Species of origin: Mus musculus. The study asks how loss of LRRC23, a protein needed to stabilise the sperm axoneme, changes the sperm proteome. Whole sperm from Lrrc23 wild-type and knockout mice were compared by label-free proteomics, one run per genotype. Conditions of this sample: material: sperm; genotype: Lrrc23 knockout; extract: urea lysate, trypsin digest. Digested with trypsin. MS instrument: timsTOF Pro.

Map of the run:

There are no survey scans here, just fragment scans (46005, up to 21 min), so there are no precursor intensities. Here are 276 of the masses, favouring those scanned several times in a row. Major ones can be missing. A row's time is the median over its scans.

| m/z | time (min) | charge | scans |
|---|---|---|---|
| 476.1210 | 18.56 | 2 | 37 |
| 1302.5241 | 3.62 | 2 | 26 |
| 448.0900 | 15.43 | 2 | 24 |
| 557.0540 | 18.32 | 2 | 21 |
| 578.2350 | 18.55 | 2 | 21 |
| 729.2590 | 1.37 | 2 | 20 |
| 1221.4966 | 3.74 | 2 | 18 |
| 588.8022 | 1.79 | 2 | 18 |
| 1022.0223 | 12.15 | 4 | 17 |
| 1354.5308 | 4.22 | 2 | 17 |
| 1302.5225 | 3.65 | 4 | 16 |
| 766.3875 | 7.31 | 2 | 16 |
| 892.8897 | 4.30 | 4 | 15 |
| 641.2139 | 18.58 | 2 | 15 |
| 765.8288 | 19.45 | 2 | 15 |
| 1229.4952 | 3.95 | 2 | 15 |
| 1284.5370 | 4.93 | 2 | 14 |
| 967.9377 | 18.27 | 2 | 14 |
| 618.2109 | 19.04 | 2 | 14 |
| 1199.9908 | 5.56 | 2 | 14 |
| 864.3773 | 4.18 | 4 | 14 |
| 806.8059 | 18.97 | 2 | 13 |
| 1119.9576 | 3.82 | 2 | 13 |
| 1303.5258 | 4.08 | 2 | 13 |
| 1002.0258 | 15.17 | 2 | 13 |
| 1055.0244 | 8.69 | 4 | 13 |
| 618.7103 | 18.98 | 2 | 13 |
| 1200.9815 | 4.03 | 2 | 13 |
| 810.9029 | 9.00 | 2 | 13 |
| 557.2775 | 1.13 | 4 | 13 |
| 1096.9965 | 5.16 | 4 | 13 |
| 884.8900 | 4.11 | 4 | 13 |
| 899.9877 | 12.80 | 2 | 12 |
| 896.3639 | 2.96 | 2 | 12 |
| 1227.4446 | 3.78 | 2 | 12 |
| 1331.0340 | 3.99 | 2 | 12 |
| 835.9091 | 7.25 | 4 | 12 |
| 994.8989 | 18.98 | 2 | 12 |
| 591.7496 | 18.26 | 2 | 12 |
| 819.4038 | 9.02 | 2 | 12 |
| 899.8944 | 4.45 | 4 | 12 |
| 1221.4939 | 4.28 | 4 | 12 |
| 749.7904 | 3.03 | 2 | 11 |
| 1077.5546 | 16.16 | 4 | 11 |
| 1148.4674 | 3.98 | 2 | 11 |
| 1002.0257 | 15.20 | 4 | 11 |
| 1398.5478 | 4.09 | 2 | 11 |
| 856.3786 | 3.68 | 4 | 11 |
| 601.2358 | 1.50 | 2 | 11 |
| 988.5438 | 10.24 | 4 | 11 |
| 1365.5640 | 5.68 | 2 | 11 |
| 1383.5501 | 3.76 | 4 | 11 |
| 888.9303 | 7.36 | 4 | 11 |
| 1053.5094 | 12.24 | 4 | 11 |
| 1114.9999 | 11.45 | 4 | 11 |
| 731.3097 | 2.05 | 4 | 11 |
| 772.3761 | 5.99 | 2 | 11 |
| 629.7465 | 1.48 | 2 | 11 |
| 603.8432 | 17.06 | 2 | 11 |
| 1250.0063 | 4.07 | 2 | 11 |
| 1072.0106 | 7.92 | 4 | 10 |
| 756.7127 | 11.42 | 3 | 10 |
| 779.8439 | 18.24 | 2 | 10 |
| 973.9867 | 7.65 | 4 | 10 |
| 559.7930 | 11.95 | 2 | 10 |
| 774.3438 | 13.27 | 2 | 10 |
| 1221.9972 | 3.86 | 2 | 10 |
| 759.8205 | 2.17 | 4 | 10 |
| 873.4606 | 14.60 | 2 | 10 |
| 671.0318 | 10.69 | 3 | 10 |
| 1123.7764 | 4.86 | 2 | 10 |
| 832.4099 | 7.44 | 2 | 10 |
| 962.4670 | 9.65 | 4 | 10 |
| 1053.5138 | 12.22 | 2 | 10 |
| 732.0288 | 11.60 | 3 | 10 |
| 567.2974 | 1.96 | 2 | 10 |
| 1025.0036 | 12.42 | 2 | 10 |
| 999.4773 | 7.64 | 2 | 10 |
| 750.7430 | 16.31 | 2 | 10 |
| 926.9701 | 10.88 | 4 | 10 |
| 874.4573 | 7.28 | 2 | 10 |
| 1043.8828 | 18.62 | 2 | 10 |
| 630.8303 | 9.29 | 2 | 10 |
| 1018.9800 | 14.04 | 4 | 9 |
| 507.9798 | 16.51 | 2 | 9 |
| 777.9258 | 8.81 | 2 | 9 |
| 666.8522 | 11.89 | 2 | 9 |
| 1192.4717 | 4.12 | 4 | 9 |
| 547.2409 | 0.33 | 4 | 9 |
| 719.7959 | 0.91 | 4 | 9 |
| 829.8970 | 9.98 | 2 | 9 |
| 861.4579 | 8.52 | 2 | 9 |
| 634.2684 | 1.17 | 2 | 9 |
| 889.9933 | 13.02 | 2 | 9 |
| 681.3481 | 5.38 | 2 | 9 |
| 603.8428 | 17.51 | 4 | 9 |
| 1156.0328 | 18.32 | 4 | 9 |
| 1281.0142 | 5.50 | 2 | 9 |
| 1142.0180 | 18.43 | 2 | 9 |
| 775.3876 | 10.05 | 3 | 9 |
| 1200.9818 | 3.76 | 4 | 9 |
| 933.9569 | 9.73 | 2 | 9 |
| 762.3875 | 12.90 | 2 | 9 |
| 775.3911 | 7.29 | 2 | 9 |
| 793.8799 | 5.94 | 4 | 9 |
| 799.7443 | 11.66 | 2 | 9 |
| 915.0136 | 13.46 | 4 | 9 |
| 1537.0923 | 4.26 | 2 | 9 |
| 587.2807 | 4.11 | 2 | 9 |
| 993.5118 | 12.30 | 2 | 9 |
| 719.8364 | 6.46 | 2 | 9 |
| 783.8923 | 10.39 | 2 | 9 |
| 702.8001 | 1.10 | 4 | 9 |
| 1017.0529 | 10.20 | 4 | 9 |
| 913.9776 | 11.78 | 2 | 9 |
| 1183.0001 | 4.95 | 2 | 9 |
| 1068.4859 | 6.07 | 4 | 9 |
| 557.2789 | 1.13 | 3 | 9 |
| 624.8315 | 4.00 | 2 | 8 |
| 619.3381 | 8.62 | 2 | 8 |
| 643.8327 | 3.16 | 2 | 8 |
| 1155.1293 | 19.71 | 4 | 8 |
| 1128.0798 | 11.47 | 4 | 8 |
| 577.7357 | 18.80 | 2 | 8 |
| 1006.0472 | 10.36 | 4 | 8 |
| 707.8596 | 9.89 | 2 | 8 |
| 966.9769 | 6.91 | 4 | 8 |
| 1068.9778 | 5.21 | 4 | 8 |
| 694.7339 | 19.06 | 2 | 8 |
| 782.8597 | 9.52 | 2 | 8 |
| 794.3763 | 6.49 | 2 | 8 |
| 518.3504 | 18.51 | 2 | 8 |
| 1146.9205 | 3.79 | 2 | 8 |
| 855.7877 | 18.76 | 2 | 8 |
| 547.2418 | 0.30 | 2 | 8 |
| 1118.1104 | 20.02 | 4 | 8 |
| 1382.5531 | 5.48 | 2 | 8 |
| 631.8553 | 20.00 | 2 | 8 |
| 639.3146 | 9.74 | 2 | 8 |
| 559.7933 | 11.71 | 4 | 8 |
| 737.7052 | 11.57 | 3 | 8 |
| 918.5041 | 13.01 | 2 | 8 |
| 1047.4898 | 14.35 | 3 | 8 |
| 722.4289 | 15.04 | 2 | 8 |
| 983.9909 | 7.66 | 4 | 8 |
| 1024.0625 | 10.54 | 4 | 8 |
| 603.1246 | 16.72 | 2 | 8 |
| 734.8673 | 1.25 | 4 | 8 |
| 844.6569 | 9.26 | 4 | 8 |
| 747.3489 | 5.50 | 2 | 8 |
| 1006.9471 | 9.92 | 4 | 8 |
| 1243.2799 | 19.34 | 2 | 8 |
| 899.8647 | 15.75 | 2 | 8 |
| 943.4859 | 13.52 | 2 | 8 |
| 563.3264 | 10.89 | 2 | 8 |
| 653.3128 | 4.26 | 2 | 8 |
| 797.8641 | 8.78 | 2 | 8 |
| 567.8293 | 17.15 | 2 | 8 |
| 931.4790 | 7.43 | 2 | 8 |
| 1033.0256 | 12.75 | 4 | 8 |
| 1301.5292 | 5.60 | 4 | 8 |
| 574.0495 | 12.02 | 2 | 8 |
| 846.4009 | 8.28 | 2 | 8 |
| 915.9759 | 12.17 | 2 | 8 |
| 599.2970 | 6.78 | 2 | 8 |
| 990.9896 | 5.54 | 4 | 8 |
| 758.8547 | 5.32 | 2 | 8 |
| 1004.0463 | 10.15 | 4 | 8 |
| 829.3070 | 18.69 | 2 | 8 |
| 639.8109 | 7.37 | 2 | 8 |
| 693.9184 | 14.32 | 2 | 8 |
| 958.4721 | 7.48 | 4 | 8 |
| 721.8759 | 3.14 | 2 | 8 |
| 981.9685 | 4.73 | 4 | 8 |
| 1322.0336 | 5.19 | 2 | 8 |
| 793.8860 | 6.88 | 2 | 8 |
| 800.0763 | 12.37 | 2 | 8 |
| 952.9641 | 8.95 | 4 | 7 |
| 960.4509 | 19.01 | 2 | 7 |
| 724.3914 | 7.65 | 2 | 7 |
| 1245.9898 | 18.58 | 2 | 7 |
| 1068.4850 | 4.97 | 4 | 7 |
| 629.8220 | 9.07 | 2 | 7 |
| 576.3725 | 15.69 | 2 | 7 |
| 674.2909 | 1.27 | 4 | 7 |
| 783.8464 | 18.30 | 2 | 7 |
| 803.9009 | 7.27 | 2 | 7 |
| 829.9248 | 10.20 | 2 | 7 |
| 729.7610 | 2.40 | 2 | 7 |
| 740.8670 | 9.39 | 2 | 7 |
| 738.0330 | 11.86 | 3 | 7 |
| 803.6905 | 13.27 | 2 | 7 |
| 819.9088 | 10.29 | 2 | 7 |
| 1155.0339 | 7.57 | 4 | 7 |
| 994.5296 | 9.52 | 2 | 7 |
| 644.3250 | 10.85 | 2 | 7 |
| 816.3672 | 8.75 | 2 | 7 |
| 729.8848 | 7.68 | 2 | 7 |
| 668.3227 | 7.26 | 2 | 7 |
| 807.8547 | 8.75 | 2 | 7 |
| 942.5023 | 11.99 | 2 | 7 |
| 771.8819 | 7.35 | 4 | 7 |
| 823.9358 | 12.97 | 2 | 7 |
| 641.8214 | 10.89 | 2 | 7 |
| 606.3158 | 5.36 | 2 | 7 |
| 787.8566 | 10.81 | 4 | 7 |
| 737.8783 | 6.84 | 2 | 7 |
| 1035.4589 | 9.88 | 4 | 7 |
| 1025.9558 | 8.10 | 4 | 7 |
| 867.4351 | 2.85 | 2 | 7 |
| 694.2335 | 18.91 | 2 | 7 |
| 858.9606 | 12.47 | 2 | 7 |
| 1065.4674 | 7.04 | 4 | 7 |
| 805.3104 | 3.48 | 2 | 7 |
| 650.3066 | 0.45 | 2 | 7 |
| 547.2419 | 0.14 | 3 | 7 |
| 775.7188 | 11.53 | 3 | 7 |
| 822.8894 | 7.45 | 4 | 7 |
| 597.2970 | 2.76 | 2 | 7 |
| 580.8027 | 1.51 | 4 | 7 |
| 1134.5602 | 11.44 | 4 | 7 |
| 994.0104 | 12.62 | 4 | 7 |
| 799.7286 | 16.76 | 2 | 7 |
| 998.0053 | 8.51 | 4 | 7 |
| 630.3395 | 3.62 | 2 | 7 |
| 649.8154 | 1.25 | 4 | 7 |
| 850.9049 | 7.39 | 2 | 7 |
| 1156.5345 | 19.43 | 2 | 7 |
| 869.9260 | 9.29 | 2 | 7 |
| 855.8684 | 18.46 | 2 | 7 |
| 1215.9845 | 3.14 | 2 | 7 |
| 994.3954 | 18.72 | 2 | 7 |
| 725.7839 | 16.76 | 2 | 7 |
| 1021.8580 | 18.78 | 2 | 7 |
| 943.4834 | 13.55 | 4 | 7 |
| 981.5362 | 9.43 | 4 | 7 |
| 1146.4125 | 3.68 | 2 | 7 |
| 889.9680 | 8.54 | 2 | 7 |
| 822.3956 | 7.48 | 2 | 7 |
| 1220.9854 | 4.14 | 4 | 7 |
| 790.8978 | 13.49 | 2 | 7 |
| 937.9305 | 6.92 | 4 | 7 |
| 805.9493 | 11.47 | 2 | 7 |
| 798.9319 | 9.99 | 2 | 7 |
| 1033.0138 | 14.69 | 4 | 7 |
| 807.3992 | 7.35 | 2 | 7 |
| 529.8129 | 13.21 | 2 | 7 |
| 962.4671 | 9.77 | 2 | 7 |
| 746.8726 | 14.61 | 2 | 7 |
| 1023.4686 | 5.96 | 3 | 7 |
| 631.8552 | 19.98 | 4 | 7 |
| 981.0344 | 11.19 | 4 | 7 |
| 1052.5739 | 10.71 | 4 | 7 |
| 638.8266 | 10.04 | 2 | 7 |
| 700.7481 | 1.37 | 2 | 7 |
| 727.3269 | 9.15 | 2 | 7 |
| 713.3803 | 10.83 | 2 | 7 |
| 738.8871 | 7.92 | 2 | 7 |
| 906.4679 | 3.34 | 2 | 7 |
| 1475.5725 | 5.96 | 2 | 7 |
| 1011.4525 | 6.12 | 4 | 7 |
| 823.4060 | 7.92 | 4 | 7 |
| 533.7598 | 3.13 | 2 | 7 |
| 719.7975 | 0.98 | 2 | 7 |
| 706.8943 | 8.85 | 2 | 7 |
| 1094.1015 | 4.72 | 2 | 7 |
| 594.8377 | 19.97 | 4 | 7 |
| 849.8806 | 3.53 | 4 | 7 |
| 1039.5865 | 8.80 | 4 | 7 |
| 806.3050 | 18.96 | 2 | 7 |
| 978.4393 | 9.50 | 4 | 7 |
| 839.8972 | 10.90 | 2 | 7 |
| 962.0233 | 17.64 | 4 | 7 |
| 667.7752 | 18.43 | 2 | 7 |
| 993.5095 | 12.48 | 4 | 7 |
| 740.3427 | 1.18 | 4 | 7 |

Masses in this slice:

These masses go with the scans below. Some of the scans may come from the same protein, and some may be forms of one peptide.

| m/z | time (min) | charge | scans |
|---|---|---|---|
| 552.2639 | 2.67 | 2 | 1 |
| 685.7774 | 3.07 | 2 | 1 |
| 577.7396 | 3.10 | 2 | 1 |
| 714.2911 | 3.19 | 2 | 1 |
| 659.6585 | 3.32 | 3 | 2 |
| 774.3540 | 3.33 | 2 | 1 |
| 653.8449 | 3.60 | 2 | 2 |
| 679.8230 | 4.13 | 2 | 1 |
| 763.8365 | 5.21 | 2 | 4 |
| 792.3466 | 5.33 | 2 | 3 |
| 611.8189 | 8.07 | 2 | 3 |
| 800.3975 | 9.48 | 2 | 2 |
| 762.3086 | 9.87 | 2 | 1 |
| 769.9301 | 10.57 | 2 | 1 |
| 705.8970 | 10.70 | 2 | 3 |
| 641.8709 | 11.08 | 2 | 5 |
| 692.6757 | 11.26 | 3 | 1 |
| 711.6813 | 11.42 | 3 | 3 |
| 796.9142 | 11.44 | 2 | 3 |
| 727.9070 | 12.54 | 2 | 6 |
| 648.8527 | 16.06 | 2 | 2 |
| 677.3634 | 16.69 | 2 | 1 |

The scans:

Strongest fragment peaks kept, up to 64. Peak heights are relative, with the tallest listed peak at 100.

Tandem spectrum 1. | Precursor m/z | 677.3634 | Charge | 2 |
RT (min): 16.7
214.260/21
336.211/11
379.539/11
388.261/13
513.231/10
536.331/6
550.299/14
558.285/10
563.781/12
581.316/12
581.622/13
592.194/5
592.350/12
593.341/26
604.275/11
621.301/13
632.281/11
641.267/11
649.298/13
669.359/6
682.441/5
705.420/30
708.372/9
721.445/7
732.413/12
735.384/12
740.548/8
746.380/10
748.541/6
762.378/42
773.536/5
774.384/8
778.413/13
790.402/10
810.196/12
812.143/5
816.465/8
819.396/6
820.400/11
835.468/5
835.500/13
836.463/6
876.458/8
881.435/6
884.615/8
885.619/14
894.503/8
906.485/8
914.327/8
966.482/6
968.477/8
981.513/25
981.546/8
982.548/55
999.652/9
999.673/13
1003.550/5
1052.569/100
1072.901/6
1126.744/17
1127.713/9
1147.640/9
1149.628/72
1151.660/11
Match: (+57.02)-FPAFELGFLQK, probability 85%
Peak annotations: 1052.569 [y9]; 1149.628 [y10]; 762.378 [b6]; 705.420 [y6]; 388.261 [y3]; 649.298 [b5]; 621.301 [a5]; 592.350 [y5]; 816.465 [y7-H2O]; 981.546 [y8]; 819.396 [b7]; 966.482 [b8]

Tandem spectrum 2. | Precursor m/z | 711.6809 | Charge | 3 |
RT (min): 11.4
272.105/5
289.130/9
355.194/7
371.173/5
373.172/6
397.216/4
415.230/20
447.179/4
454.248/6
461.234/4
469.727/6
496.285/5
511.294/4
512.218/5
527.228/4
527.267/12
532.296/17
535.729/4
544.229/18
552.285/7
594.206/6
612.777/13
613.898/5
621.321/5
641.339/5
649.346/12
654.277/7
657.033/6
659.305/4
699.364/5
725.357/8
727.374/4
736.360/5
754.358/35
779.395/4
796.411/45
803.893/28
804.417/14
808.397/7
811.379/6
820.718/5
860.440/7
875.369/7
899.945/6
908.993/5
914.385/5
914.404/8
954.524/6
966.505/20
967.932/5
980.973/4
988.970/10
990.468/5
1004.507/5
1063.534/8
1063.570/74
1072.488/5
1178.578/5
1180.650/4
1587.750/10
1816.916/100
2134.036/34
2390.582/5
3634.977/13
Match: (+57.02)-VC(+57.02)PLPTTEDPGLPFHPNGK, probability 85%
Peak annotations: 1816.916 [y17]; 1063.570 [y10]; 796.411 [y7]; 803.893 [y15++]; 966.505 [y9]; 415.230 [y4]; 532.296 [y10++]; 649.346 [internal-PGLPFH]; 527.267 [b4]; 988.970 [y18++]; 289.130 [a2]; 725.357 [b6]; 552.285 [y5]; 860.440 [y16++]; 808.397 [b7-H2O]; 899.945 [y17-H2O++]; 699.364 [y6]; 371.173 [internal-C(+57.02)PL]; 1178.578 [y11]; 779.395 [y7-NH3]; 397.216 [y4-H2O]

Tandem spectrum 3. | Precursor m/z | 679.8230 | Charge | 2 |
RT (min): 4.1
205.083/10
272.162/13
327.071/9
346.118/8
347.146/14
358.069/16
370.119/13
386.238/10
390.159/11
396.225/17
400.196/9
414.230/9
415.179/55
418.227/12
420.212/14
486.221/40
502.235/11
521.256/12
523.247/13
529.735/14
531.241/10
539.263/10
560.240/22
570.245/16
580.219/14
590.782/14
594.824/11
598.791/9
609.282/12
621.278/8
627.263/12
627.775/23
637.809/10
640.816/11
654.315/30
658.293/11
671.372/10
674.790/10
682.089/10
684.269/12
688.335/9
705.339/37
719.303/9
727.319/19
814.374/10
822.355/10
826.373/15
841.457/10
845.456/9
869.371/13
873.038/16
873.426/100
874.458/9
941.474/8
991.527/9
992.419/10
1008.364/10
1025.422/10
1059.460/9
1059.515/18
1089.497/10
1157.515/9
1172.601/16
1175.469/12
Match: (+57.02)-IEDAPAPSTSADK, probability 70%
Peak annotations: 873.426 [y9]; 415.179 [b3]; 486.221 [b4]; 705.339 [y7]; 654.315 [b6]; 1059.515 [y11]; 420.212 [y4]; 272.162 [a2]; 521.256 [y5]

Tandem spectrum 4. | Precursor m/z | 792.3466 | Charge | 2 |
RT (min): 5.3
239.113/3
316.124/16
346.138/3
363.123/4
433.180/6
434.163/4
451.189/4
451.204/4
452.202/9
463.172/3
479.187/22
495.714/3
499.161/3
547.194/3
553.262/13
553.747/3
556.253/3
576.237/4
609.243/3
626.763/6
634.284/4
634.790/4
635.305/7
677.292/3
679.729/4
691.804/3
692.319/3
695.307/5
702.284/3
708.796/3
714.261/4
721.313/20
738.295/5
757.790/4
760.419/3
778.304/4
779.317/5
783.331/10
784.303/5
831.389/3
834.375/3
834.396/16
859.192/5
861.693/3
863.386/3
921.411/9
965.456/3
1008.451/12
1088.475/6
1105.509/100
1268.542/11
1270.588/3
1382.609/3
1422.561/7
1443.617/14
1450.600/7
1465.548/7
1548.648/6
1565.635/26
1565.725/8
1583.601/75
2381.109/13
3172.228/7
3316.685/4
Match: (+57.02)-SGNYPSSLSNETDR, probability 70%
Peak annotations: 1105.509 [y10]; 479.187 [b4]; 721.313 [y6]; 834.396 [y7]; 316.124 [b3]; 553.262 [y10++]; 1008.451 [y9]; 783.331 [prec-H2O++]; 921.411 [y8]; 1088.475 [y10-NH3]; 634.790 [y11++]; 451.189 [a4]; 576.237 [b5]; 634.284 [y5]; 1382.609 [y12]; 691.804 [y12++]; 863.386 [b8]

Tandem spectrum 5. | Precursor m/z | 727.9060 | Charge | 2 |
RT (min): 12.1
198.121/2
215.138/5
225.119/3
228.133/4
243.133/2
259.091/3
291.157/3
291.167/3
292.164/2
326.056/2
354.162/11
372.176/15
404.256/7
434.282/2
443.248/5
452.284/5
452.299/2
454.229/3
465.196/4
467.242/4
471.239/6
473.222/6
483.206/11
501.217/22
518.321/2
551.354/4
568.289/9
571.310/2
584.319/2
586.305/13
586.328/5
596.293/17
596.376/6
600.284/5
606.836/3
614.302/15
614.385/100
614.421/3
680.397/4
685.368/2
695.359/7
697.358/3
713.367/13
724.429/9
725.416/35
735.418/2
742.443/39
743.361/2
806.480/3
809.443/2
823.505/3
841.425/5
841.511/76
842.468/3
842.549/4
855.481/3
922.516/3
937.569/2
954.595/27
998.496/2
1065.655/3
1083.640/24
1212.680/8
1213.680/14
Match: EIEELKELLPEI, probability 30%
Peak annotations: 841.511 [y7]; 954.595 [y8]; 1083.640 [y9]; 501.217 [b4]; 596.293 [b5-H2O]; 614.302 [b5]; 372.176 [b3]; 586.305 [a5]; 483.206 [b4-H2O]; 354.162 [b3-H2O]; 1212.680 [y10]; 473.222 [a4]; 215.138 [a2]; 823.505 [y7-H2O]; 606.836 [y10++]; 225.119 [b2-H2O]; 243.133 [b2]; 937.569 [y8-NH3]

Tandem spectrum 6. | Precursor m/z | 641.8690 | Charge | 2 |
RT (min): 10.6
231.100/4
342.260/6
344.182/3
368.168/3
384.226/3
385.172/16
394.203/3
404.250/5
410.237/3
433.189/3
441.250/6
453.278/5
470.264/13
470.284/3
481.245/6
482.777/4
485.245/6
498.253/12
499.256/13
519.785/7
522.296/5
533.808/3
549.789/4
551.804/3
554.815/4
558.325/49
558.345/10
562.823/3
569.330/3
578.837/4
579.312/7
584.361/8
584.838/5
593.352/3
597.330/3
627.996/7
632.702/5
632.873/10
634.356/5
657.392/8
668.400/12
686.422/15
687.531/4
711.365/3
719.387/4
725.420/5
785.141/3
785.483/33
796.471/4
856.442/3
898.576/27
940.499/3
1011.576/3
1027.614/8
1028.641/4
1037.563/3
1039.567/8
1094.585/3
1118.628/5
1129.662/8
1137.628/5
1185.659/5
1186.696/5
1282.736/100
Match: PGTELVKPGASVK, probability 99%
Peak annotations: 1282.736 [prec]; 558.325 [y6]; 785.483 [y8]; 898.576 [y9]; 385.172 [b4]; 686.422 [y7]; 470.264 [a5]; 498.253 [b5]; 632.873 [prec-H2O++]; 1027.614 [y10]; 579.312 [b6-H2O]; 725.420 [b7]; 1118.628 [b12-H2O]; 584.838 [y12-NH3++]; 404.250 [y4]; 344.182 [internal-TEL]; 569.330 [a6]; 597.330 [b6]; 1037.563 [b11]; 593.352 [y12++]

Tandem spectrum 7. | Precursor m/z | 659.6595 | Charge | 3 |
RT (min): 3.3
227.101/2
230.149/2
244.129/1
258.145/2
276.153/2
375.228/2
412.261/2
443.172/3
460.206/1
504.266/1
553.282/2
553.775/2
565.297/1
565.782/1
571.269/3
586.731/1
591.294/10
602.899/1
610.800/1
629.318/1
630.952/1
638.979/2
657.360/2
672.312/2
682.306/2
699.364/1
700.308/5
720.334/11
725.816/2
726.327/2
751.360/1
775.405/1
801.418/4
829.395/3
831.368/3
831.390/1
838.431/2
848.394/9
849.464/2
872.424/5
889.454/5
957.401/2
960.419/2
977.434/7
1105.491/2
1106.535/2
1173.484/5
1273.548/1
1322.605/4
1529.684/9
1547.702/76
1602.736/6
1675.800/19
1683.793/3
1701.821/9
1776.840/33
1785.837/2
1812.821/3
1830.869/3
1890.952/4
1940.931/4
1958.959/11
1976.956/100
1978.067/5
Match: SLTKPETDKEQESEVEK, probability 99%
Peak annotations: 1976.956 [prec]; 1547.702 [y13]; 1776.840 [y15]; 1675.800 [y14]; 720.334 [y6]; 591.294 [y5]; 1529.684 [y13-H2O]; 848.394 [y7]; 1701.821 [b15]; 977.434 [y8]; 1602.736 [b14]; 700.308 [internal-PETDKE]; 872.424 [b8]; 1830.869 [b16]; 571.269 [internal-PETDK]; 829.395 [y14-H2O++]; 831.368 [y7-NH3]; 443.172 [internal-PETD]; 1812.821 [b16-H2O]; 1683.793 [b15-H2O]; 725.816 [y12++]; 375.228 [y3]; 276.153 [y2]; 230.149 [internal-TK]; 227.101 [internal-PE]; 960.419 [y8-NH3]; 412.261 [b4-H2O]; 258.145 [y2-H2O]; 553.282 [y9++]; 565.297 [b10++]; 629.318 [b11++]; 504.266 [y4]; 244.129 [internal-DK]

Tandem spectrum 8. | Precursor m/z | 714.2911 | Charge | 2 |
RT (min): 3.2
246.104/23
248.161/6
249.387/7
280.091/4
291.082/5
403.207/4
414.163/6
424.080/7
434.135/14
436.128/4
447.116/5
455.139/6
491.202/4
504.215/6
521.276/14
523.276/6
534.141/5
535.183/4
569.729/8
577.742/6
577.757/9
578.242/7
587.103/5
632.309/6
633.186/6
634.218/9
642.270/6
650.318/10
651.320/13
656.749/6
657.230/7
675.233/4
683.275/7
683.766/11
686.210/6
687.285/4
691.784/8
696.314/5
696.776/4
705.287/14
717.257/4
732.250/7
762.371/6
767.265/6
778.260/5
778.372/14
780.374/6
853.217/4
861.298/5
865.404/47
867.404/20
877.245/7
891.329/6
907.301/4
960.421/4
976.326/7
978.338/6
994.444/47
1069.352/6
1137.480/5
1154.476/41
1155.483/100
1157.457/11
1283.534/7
Match: (+57.02)-SEC(+57.02)ESQEC(+57.02)ITK, probability 80%; SE(+57.02)C(+57.02)ESQEC(+57.02)ITK, probability 5%
Peak annotations (best match): 994.444 [y8]; 865.404 [y7]; 1154.476 [y9]; 246.104 [a2]; 434.135 [b3]; 521.276 [y4]; 705.287 [prec-H2O++]; 778.372 [y6]; 650.318 [y5]; 578.242 [y9++ isotope]; 1283.534 [y10]; 248.161 [y2]; 642.270 [y10++]; 632.309 [y5-H2O]; 577.742 [y9++]; 778.260 [b6]; 907.301 [b7]

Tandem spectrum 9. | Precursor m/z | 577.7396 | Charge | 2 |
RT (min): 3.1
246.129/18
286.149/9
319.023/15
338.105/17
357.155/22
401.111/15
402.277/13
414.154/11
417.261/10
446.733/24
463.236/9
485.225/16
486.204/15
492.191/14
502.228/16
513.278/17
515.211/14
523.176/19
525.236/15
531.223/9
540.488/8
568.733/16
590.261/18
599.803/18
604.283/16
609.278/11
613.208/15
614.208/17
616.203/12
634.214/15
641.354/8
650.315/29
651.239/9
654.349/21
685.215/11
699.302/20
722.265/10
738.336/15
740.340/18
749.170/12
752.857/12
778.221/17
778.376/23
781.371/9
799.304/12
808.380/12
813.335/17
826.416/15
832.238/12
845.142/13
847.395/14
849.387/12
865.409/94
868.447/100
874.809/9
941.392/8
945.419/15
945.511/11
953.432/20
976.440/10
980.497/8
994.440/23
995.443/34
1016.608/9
Match: C(+57.02)ESQEC(+57.02)ITK, probability 99%
Peak annotations: 865.409 [y7]; 650.315 [y5]; 778.376 [y6]; 994.440 [y8]; 568.733 [prec-H2O++]; 634.214 [b5]; 847.395 [y7-H2O]; 616.203 [b5-H2O]; 976.440 [y8-H2O]; 531.223 [internal-QEC(+57.02)I]

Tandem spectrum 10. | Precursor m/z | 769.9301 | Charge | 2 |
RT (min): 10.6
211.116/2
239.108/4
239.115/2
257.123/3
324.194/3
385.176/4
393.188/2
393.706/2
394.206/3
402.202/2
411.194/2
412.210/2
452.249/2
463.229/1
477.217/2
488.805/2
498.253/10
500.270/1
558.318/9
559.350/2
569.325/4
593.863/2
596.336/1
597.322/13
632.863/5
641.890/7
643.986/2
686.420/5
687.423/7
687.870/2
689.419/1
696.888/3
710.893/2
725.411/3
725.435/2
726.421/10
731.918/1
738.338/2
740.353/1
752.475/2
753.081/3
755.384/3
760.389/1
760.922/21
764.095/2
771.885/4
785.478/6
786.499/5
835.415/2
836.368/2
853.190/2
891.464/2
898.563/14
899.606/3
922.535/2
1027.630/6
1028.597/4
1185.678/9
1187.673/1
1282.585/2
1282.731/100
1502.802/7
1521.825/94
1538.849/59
Compared with scan 6, the neutral mass is about 256.12 Da heavier. The peaks in common include that scan's y6, y7, y8, y9 and y10.
Match: QQPGTELVKPGASVK, probability 99%
Peak annotations: 1282.731 [y13]; 1538.849 [prec]; 760.922 [prec-H2O++]; 898.563 [y9]; 597.322 [internal-PGTELV]; 498.253 [internal-PGTEL]; 558.318 [y6]; 1185.678 [y12]; 785.478 [y8]; 1027.630 [y10]; 632.863 [y13-H2O++]; 686.420 [y7]; 257.123 [b2]; 696.888 [b14++]; 687.870 [b14-H2O++]; 835.415 [b8-H2O]; 411.194 [b4]; 239.115 [b2-H2O]; 393.188 [b4-H2O]

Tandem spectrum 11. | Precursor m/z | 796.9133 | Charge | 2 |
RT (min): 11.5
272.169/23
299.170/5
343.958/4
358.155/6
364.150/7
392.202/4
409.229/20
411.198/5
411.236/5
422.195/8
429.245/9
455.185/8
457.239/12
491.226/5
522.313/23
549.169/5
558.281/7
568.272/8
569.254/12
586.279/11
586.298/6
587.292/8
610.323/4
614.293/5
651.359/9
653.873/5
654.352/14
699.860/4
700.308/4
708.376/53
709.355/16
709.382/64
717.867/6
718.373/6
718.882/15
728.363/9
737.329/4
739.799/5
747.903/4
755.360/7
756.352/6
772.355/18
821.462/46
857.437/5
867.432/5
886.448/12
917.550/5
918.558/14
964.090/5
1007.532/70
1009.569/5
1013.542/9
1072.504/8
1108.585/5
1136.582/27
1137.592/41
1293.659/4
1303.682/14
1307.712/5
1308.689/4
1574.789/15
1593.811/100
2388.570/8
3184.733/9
Match: TGQGLEWIGEIHPR, probability 75%
Peak annotations: 1007.532 [y8]; 708.376 [y6]; 821.462 [y7]; 1136.582 [y9]; 272.169 [y2]; 522.313 [y4]; 409.229 [y3]; 772.355 [b7]; 709.355 [y12-NH3++]; 569.254 [b6-NH3]; 457.239 [b5]; 586.279 [b6]; 429.245 [a5]; 651.359 [y5]; 568.272 [b6-H2O]; 718.373 [y12++ isotope]; 717.867 [y12++]; 299.170 [internal-QGL]; 867.432 [b8-H2O]; 411.236 [y7++]; 392.202 [y3-NH3]

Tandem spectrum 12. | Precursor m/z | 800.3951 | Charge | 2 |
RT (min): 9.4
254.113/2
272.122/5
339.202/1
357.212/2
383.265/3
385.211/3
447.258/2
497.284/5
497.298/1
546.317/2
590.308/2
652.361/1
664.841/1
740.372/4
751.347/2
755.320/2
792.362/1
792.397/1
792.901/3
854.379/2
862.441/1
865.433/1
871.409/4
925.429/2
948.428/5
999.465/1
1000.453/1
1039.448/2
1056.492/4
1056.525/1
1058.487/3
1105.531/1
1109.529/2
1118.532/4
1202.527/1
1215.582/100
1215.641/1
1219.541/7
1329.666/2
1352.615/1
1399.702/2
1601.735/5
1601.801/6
Match: EAAIPGLNEDEVASGK, probability 90%
Peak annotations: 1215.582 [y12]; 272.122 [b3]; 948.428 [y9]; 1118.532 [y11]; 385.211 [b4]; 1399.702 [y14]; 357.212 [a4]; 254.113 [b3-H2O]; 590.308 [y6]; 664.841 [y13++]; 339.202 [internal-AIPG]; 652.361 [b7]

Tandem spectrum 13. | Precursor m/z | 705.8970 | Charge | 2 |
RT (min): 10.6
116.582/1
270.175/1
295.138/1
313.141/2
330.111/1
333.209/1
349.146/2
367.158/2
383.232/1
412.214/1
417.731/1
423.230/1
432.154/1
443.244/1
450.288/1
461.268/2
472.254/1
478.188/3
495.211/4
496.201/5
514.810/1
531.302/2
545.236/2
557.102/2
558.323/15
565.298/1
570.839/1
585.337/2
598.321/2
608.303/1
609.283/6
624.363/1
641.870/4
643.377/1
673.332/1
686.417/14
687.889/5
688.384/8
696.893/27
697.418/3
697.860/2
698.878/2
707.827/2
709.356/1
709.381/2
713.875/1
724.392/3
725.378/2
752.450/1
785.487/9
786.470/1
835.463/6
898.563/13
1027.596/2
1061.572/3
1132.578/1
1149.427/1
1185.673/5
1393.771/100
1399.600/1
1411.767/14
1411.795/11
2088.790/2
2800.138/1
Against scan 6, the neutral mass is about 128.06 Da heavier. Recurring here: scan 6's y6, y7, y8, y9 and y10. Moved by the same mass: that scan's b6 to 725.378 (b7 here).
Match: QPGTELVKPGASVK, probability 99%
Peak annotations: 696.893 [prec-H2O++]; 558.323 [y6]; 686.417 [y7]; 898.563 [y9]; 785.487 [y8]; 835.463 [b8-H2O]; 609.283 [b6-NH3]; 1185.673 [y12]; 496.201 [b5-NH3]; 495.211 [b5-H2O]; 641.870 [y13++]; 1061.572 [b11-NH3]; 1027.596 [y10]; 461.268 [y5]; 725.378 [b7]; 367.158 [b4-NH3]; 412.214 [internal-PGASV]; 333.209 [y3]; 608.303 [b6-H2O]; 443.244 [internal-TELV]

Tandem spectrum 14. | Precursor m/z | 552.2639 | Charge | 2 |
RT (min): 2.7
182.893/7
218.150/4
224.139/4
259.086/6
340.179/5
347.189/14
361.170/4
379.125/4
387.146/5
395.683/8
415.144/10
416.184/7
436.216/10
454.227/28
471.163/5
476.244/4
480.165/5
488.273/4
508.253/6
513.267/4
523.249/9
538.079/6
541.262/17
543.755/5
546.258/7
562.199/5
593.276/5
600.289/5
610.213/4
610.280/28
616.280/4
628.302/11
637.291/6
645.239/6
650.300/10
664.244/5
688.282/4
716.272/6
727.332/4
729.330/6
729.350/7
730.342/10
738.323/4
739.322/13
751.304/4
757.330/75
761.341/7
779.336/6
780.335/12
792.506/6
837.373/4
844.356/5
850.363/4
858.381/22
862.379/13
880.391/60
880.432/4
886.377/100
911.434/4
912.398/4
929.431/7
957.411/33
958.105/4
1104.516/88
Match: no confident match

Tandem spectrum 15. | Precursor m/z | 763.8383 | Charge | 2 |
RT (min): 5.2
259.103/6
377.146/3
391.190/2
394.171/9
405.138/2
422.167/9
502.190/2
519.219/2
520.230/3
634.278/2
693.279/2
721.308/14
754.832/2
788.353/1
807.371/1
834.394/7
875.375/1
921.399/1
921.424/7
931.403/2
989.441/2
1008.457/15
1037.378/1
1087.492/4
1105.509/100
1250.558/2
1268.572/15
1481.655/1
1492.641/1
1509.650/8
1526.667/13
Match: SGNYPSSLSNETDR, probability 99%
Peak annotations: 1105.509 [y10]; 1268.572 [y11]; 1008.457 [y9]; 721.308 [y6]; 1526.667 [prec]; 394.171 [a4]; 422.167 [b4]; 921.424 [y8]; 834.394 [y7]; 259.103 [b3]; 1087.492 [y10-H2O]; 520.230 [y4]; 754.832 [prec-H2O++]; 391.190 [y3]; 634.278 [y5]; 1250.558 [y11-H2O]; 502.190 [b5-NH3]; 519.219 [b5]; 693.279 [b7]; 405.138 [b4-NH3]; 788.353 [b8-H2O]

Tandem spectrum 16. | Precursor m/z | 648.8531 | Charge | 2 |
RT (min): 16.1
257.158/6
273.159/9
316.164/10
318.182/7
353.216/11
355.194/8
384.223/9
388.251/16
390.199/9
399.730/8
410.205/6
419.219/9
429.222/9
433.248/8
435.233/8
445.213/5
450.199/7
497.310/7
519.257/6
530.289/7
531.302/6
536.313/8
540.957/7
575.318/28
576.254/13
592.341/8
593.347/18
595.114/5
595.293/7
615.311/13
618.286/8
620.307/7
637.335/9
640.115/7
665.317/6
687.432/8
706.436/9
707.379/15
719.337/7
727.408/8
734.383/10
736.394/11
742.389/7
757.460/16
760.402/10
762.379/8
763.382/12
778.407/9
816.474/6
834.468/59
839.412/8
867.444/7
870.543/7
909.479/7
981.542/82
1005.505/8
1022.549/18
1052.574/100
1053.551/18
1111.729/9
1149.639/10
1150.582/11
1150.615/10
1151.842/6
Against scan 1, this peptide measures about 57.02 Da lighter. The peaks in common include that scan's y3, y5, y8, y9 and y10. Moved by the same mass: that scan's b7 to 762.379.
Match: FPAFELGFLQK, probability 99%
Peak annotations: 1052.574 [y9]; 981.542 [y8]; 834.468 [y7]; 575.318 [y10++]; 1022.549 [b9]; 388.251 [y3]; 615.311 [internal-PAFELG]; 353.216 [y6++]; 1150.582 [b10]; 734.383 [a7]; 1149.639 [y10]; 316.164 [b3]; 390.199 [internal-FEL]; 762.379 [b7]; 592.341 [y5]; 318.182 [internal-LGF]; 816.474 [y7-H2O]; 257.158 [y2-H2O]

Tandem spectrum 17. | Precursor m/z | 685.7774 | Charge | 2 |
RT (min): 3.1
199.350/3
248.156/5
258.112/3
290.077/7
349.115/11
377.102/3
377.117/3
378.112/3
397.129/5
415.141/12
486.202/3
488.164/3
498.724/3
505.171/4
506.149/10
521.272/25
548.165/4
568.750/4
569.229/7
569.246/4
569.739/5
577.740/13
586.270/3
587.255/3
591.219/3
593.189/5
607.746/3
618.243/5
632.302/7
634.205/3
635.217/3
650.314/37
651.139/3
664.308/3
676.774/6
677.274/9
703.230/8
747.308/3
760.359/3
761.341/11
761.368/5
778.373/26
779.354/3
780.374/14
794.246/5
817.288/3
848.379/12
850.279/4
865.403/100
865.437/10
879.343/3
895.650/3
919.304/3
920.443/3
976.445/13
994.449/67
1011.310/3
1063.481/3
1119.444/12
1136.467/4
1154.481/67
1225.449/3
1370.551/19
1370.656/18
Relative to scan 9, the neutral mass is about 216.08 Da heavier. Shared peaks include scan 9's y5, y6, y7 and y8. Moved by the same mass: scan 9's b5 to 850.279 (b7 here).
Match: SEC(+57.02)ESQEC(+57.02)ITK, probability 99%
Peak annotations: 865.403 [y7]; 1154.481 [y9]; 994.449 [y8]; 650.314 [y5]; 778.373 [y6]; 521.272 [y4]; 1370.551 [prec]; 976.445 [y8-H2O]; 577.740 [y9++]; 848.379 [y7-NH3]; 761.341 [y6-NH3]; 349.115 [a3]; 506.149 [b4]; 677.274 [prec-NH3++]; 703.230 [b6-H2O]; 290.077 [internal-EC(+57.02)]; 569.229 [y9-NH3++]; 632.302 [y5-H2O]; 676.774 [prec-H2O++]; 248.156 [y2]; 593.189 [b5]; 1136.467 [y9-H2O]; 505.171 [internal-C(+57.02)ESQ]; 569.246 [y9-H2O++ isotope]; 850.279 [b7]; 568.750 [y9-H2O++]; 760.359 [y6-H2O]; 377.117 [b3]

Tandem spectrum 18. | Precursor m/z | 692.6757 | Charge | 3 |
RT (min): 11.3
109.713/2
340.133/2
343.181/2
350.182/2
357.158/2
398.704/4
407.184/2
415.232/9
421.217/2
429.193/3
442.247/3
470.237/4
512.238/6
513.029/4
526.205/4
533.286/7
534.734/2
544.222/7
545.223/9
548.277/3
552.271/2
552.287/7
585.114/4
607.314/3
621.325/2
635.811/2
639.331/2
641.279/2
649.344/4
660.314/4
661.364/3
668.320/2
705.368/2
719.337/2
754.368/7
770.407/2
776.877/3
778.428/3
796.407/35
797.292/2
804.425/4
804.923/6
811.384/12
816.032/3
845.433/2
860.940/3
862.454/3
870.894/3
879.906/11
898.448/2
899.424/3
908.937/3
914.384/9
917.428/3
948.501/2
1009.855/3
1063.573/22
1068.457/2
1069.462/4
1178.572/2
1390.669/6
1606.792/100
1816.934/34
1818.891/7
Against scan 2, the neutral mass is about 57.02 Da lighter. Shared peaks include that scan's y4, y5, y7, y10, y11 and y17.
Match: VC(+57.02)PLPTTEDPGLPFHPNGK, probability 99%
Peak annotations: 1606.792 [y15]; 796.407 [y7]; 1816.934 [y17]; 1063.573 [y10]; 415.232 [y4]; 544.222 [internal-PTTED]; 552.287 [y5]; 1390.669 [y13-H2O]; 470.237 [b4]; 649.344 [internal-PGLPFH]; 398.704 [y7++]; 442.247 [a4]; 898.448 [b8]; 350.182 [y6++]; 357.158 [b3]; 1178.572 [y11]; 641.279 [internal-PTTEDP]; 639.331 [internal-PLPTTE]

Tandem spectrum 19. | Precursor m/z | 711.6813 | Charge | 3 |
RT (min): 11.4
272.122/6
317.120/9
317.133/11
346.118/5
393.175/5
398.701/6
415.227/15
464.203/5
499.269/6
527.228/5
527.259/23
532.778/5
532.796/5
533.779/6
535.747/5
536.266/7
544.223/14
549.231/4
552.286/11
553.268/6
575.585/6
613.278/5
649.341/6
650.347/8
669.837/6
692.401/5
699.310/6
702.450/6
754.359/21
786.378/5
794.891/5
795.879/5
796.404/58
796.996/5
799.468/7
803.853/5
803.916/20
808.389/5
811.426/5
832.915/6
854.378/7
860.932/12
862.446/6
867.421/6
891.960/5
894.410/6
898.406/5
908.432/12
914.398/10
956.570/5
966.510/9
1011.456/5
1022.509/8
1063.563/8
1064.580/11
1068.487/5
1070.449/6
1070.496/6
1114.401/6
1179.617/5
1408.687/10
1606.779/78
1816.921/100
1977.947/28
Same precursor as scan 2 and at about the same time. The peaks in common include that scan's b4, y4, y5, y7, y9, y10 and y17.
Match: (+57.02)-VC(+57.02)PLPTTEDPGLPFHPNGK, probability 85%
Peak annotations: 1816.921 [y17]; 1606.779 [y15]; 796.404 [y7]; 527.259 [b4]; 415.227 [y4]; 544.223 [internal-PTTED]; 908.432 [b16++]; 317.133 [b2]; 552.286 [y5]; 1408.687 [y13]; 966.510 [y9]; 1063.563 [y10]; 649.341 [internal-PGLPFH]; 499.269 [a4]; 398.701 [y7++]; 1070.496 [b9]; 794.891 [y15-H2O++]; 808.389 [b7-H2O]

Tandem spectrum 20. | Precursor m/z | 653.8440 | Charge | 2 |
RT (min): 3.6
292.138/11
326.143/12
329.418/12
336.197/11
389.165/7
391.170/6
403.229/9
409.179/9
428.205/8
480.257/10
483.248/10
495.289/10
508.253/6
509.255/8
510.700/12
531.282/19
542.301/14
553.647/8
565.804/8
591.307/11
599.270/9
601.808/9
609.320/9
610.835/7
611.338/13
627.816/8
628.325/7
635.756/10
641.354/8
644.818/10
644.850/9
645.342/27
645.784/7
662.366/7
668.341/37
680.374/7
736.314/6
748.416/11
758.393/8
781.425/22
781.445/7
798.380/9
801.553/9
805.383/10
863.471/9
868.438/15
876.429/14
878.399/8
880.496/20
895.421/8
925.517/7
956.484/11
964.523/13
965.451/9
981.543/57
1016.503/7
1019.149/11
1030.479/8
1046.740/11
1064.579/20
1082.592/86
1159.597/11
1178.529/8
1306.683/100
Match: SHTTVIHQLDR, probability 99%
Peak annotations: 1306.683 [prec]; 1082.592 [y9]; 981.543 [y8]; 668.341 [y5]; 781.425 [y6]; 880.496 [y7]; 1064.579 [y9-H2O]; 531.282 [y4]; 964.523 [y8-NH3]; 326.143 [b3]; 601.808 [y10-NH3++]; 403.229 [y3]; 863.471 [y7-NH3]; 409.179 [b4-H2O]; 758.393 [b7-H2O]; 508.253 [b5-H2O]

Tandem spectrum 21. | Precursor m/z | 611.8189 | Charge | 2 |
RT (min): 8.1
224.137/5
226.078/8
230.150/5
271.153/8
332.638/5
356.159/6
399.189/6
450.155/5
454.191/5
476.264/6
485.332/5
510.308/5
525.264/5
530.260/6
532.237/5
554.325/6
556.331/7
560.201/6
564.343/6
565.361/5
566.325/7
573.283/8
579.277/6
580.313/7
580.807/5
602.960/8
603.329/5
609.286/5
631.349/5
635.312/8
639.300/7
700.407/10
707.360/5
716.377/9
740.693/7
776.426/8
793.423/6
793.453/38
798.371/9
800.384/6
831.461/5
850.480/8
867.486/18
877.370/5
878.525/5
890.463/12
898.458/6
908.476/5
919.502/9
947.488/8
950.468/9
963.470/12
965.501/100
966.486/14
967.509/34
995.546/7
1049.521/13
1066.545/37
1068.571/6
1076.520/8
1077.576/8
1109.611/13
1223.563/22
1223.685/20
Match: (+57.02)-VTGDQTYLLR, probability 85%
Peak annotations: 965.501 [y8]; 793.453 [y6]; 1066.545 [y9]; 1049.521 [y9-NH3]; 890.463 [y7-H2O]; 776.426 [y6-NH3]; 947.488 [y8-H2O]; 564.343 [y4]; 525.264 [y9-NH3++]; 908.476 [y7]; 230.150 [a2]

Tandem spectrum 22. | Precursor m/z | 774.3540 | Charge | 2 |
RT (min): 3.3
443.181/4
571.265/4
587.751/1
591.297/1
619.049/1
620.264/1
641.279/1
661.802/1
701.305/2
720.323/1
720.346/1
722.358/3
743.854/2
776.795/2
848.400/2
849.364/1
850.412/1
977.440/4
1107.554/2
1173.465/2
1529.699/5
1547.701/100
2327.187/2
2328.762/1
Relative to scan 7, the neutral mass is about 429.26 Da lighter. Shared peaks include scan 7's y5, y6, y7 and y8.
Match: PETDKEQESEVEK, probability 90%
Peak annotations: 1547.701 [prec]; 443.181 [b4]; 571.265 [b5]; 977.440 [y8]; 701.305 [b12++]; 848.400 [y7]; 720.346 [y6]; 591.297 [y5]

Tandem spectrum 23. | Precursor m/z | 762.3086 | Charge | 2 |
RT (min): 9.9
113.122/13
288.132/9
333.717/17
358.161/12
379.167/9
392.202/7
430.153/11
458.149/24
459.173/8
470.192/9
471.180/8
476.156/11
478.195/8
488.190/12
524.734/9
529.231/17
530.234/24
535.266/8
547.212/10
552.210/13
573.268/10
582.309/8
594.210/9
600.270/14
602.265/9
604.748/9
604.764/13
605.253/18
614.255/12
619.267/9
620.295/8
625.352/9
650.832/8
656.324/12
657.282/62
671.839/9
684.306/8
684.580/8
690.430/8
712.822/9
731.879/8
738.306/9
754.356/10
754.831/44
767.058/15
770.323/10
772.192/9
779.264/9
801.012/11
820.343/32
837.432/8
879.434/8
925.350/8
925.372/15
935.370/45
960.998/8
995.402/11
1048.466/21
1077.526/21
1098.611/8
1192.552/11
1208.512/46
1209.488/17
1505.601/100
Match: EWC(+57.02)LDYGAHGC(+57.02)R, probability 99%
Peak annotations: 657.282 [y6]; 1208.512 [y10]; 935.370 [y8]; 820.343 [y7]; 458.149 [b3-H2O]; 1048.466 [y9]; 529.231 [y4]; 600.270 [y5]; 552.210 [internal-C(+57.02)LDY]; 476.156 [b3]; 995.402 [b8]; 524.734 [y9++]; 288.132 [a2]; 604.748 [y10++]

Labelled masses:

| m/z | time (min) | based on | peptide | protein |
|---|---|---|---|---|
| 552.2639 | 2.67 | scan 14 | unlabelled | - |
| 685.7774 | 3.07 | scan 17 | SEC(+57.02)ESQEC(+57.02)ITK | Lancl2 |
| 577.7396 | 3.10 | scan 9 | C(+57.02)ESQEC(+57.02)ITK | Lancl2 |
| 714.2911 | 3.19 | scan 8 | (+57.02)-SEC(+57.02)ESQEC(+57.02)ITK (site uncertain) | Lancl2 |
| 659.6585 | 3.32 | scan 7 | SLTKPETDKEQESEVEK | Nasp |
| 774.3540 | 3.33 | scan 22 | PETDKEQESEVEK | Nasp |
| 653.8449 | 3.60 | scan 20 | SHTTVIHQLDR | Letmd1 |
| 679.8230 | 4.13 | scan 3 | (+57.02)-IEDAPAPSTSADK (uncertain) | Nasp, if the peptide is right |
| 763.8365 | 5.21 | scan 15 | SGNYPSSLSNETDR | Lancl2 |
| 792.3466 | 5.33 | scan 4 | (+57.02)-SGNYPSSLSNETDR (uncertain) | Lancl2, if the peptide is right |
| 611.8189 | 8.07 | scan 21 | (+57.02)-VTGDQTYLLR | Lancl2 |
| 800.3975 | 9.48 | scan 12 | EAAIPGLNEDEVASGK | Nasp |
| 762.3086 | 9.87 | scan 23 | EWC(+57.02)LDYGAHGC(+57.02)R | Lancl2 |
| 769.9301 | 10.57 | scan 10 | QQPGTELVKPGASVK | Ighv1-53 |
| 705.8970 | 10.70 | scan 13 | QPGTELVKPGASVK | Ighv1-53 |
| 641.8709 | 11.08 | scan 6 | PGTELVKPGASVK | Ighv1-53 |
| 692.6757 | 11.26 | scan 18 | VC(+57.02)PLPTTEDPGLPFHPNGK | Lancl2 |
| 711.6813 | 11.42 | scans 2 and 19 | (+57.02)-VC(+57.02)PLPTTEDPGLPFHPNGK | Lancl2 |
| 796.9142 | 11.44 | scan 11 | TGQGLEWIGEIHPR (uncertain) | - |
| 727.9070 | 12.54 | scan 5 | EIEELKELLPEI (only a guess) | Nasp, if the peptide is right |
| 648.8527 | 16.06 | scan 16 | FPAFELGFLQK | Lancl2 |
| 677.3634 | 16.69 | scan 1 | (+57.02)-FPAFELGFLQK | Lancl2 |

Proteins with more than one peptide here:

- Scans 1, 2, 8, 9, 15, 16, 17, 18, 19, 21 and 23: 7 peptides of LanC-like protein 2 (Lancl2, Q9JJK2). These scans cover residues 50-68, 119-128, 167-177, 303-316, 398-409 and 439-449 of its 450 residues. Scan 4 may belong here too.
- Scans 6, 10 and 13: 3 peptides of V23-D-J-C mu protein (Ighv1-53, Q924Q1). These scans cover residues 5-19 of its 142 residues.
- Scans 7, 12 and 22: 3 peptides of Nuclear autoantigenic sperm protein (Nasp, Q99MD9). These scans cover residues 163-179 and 214-229 of its 773 residues. Scans 3 and 5 may belong here too.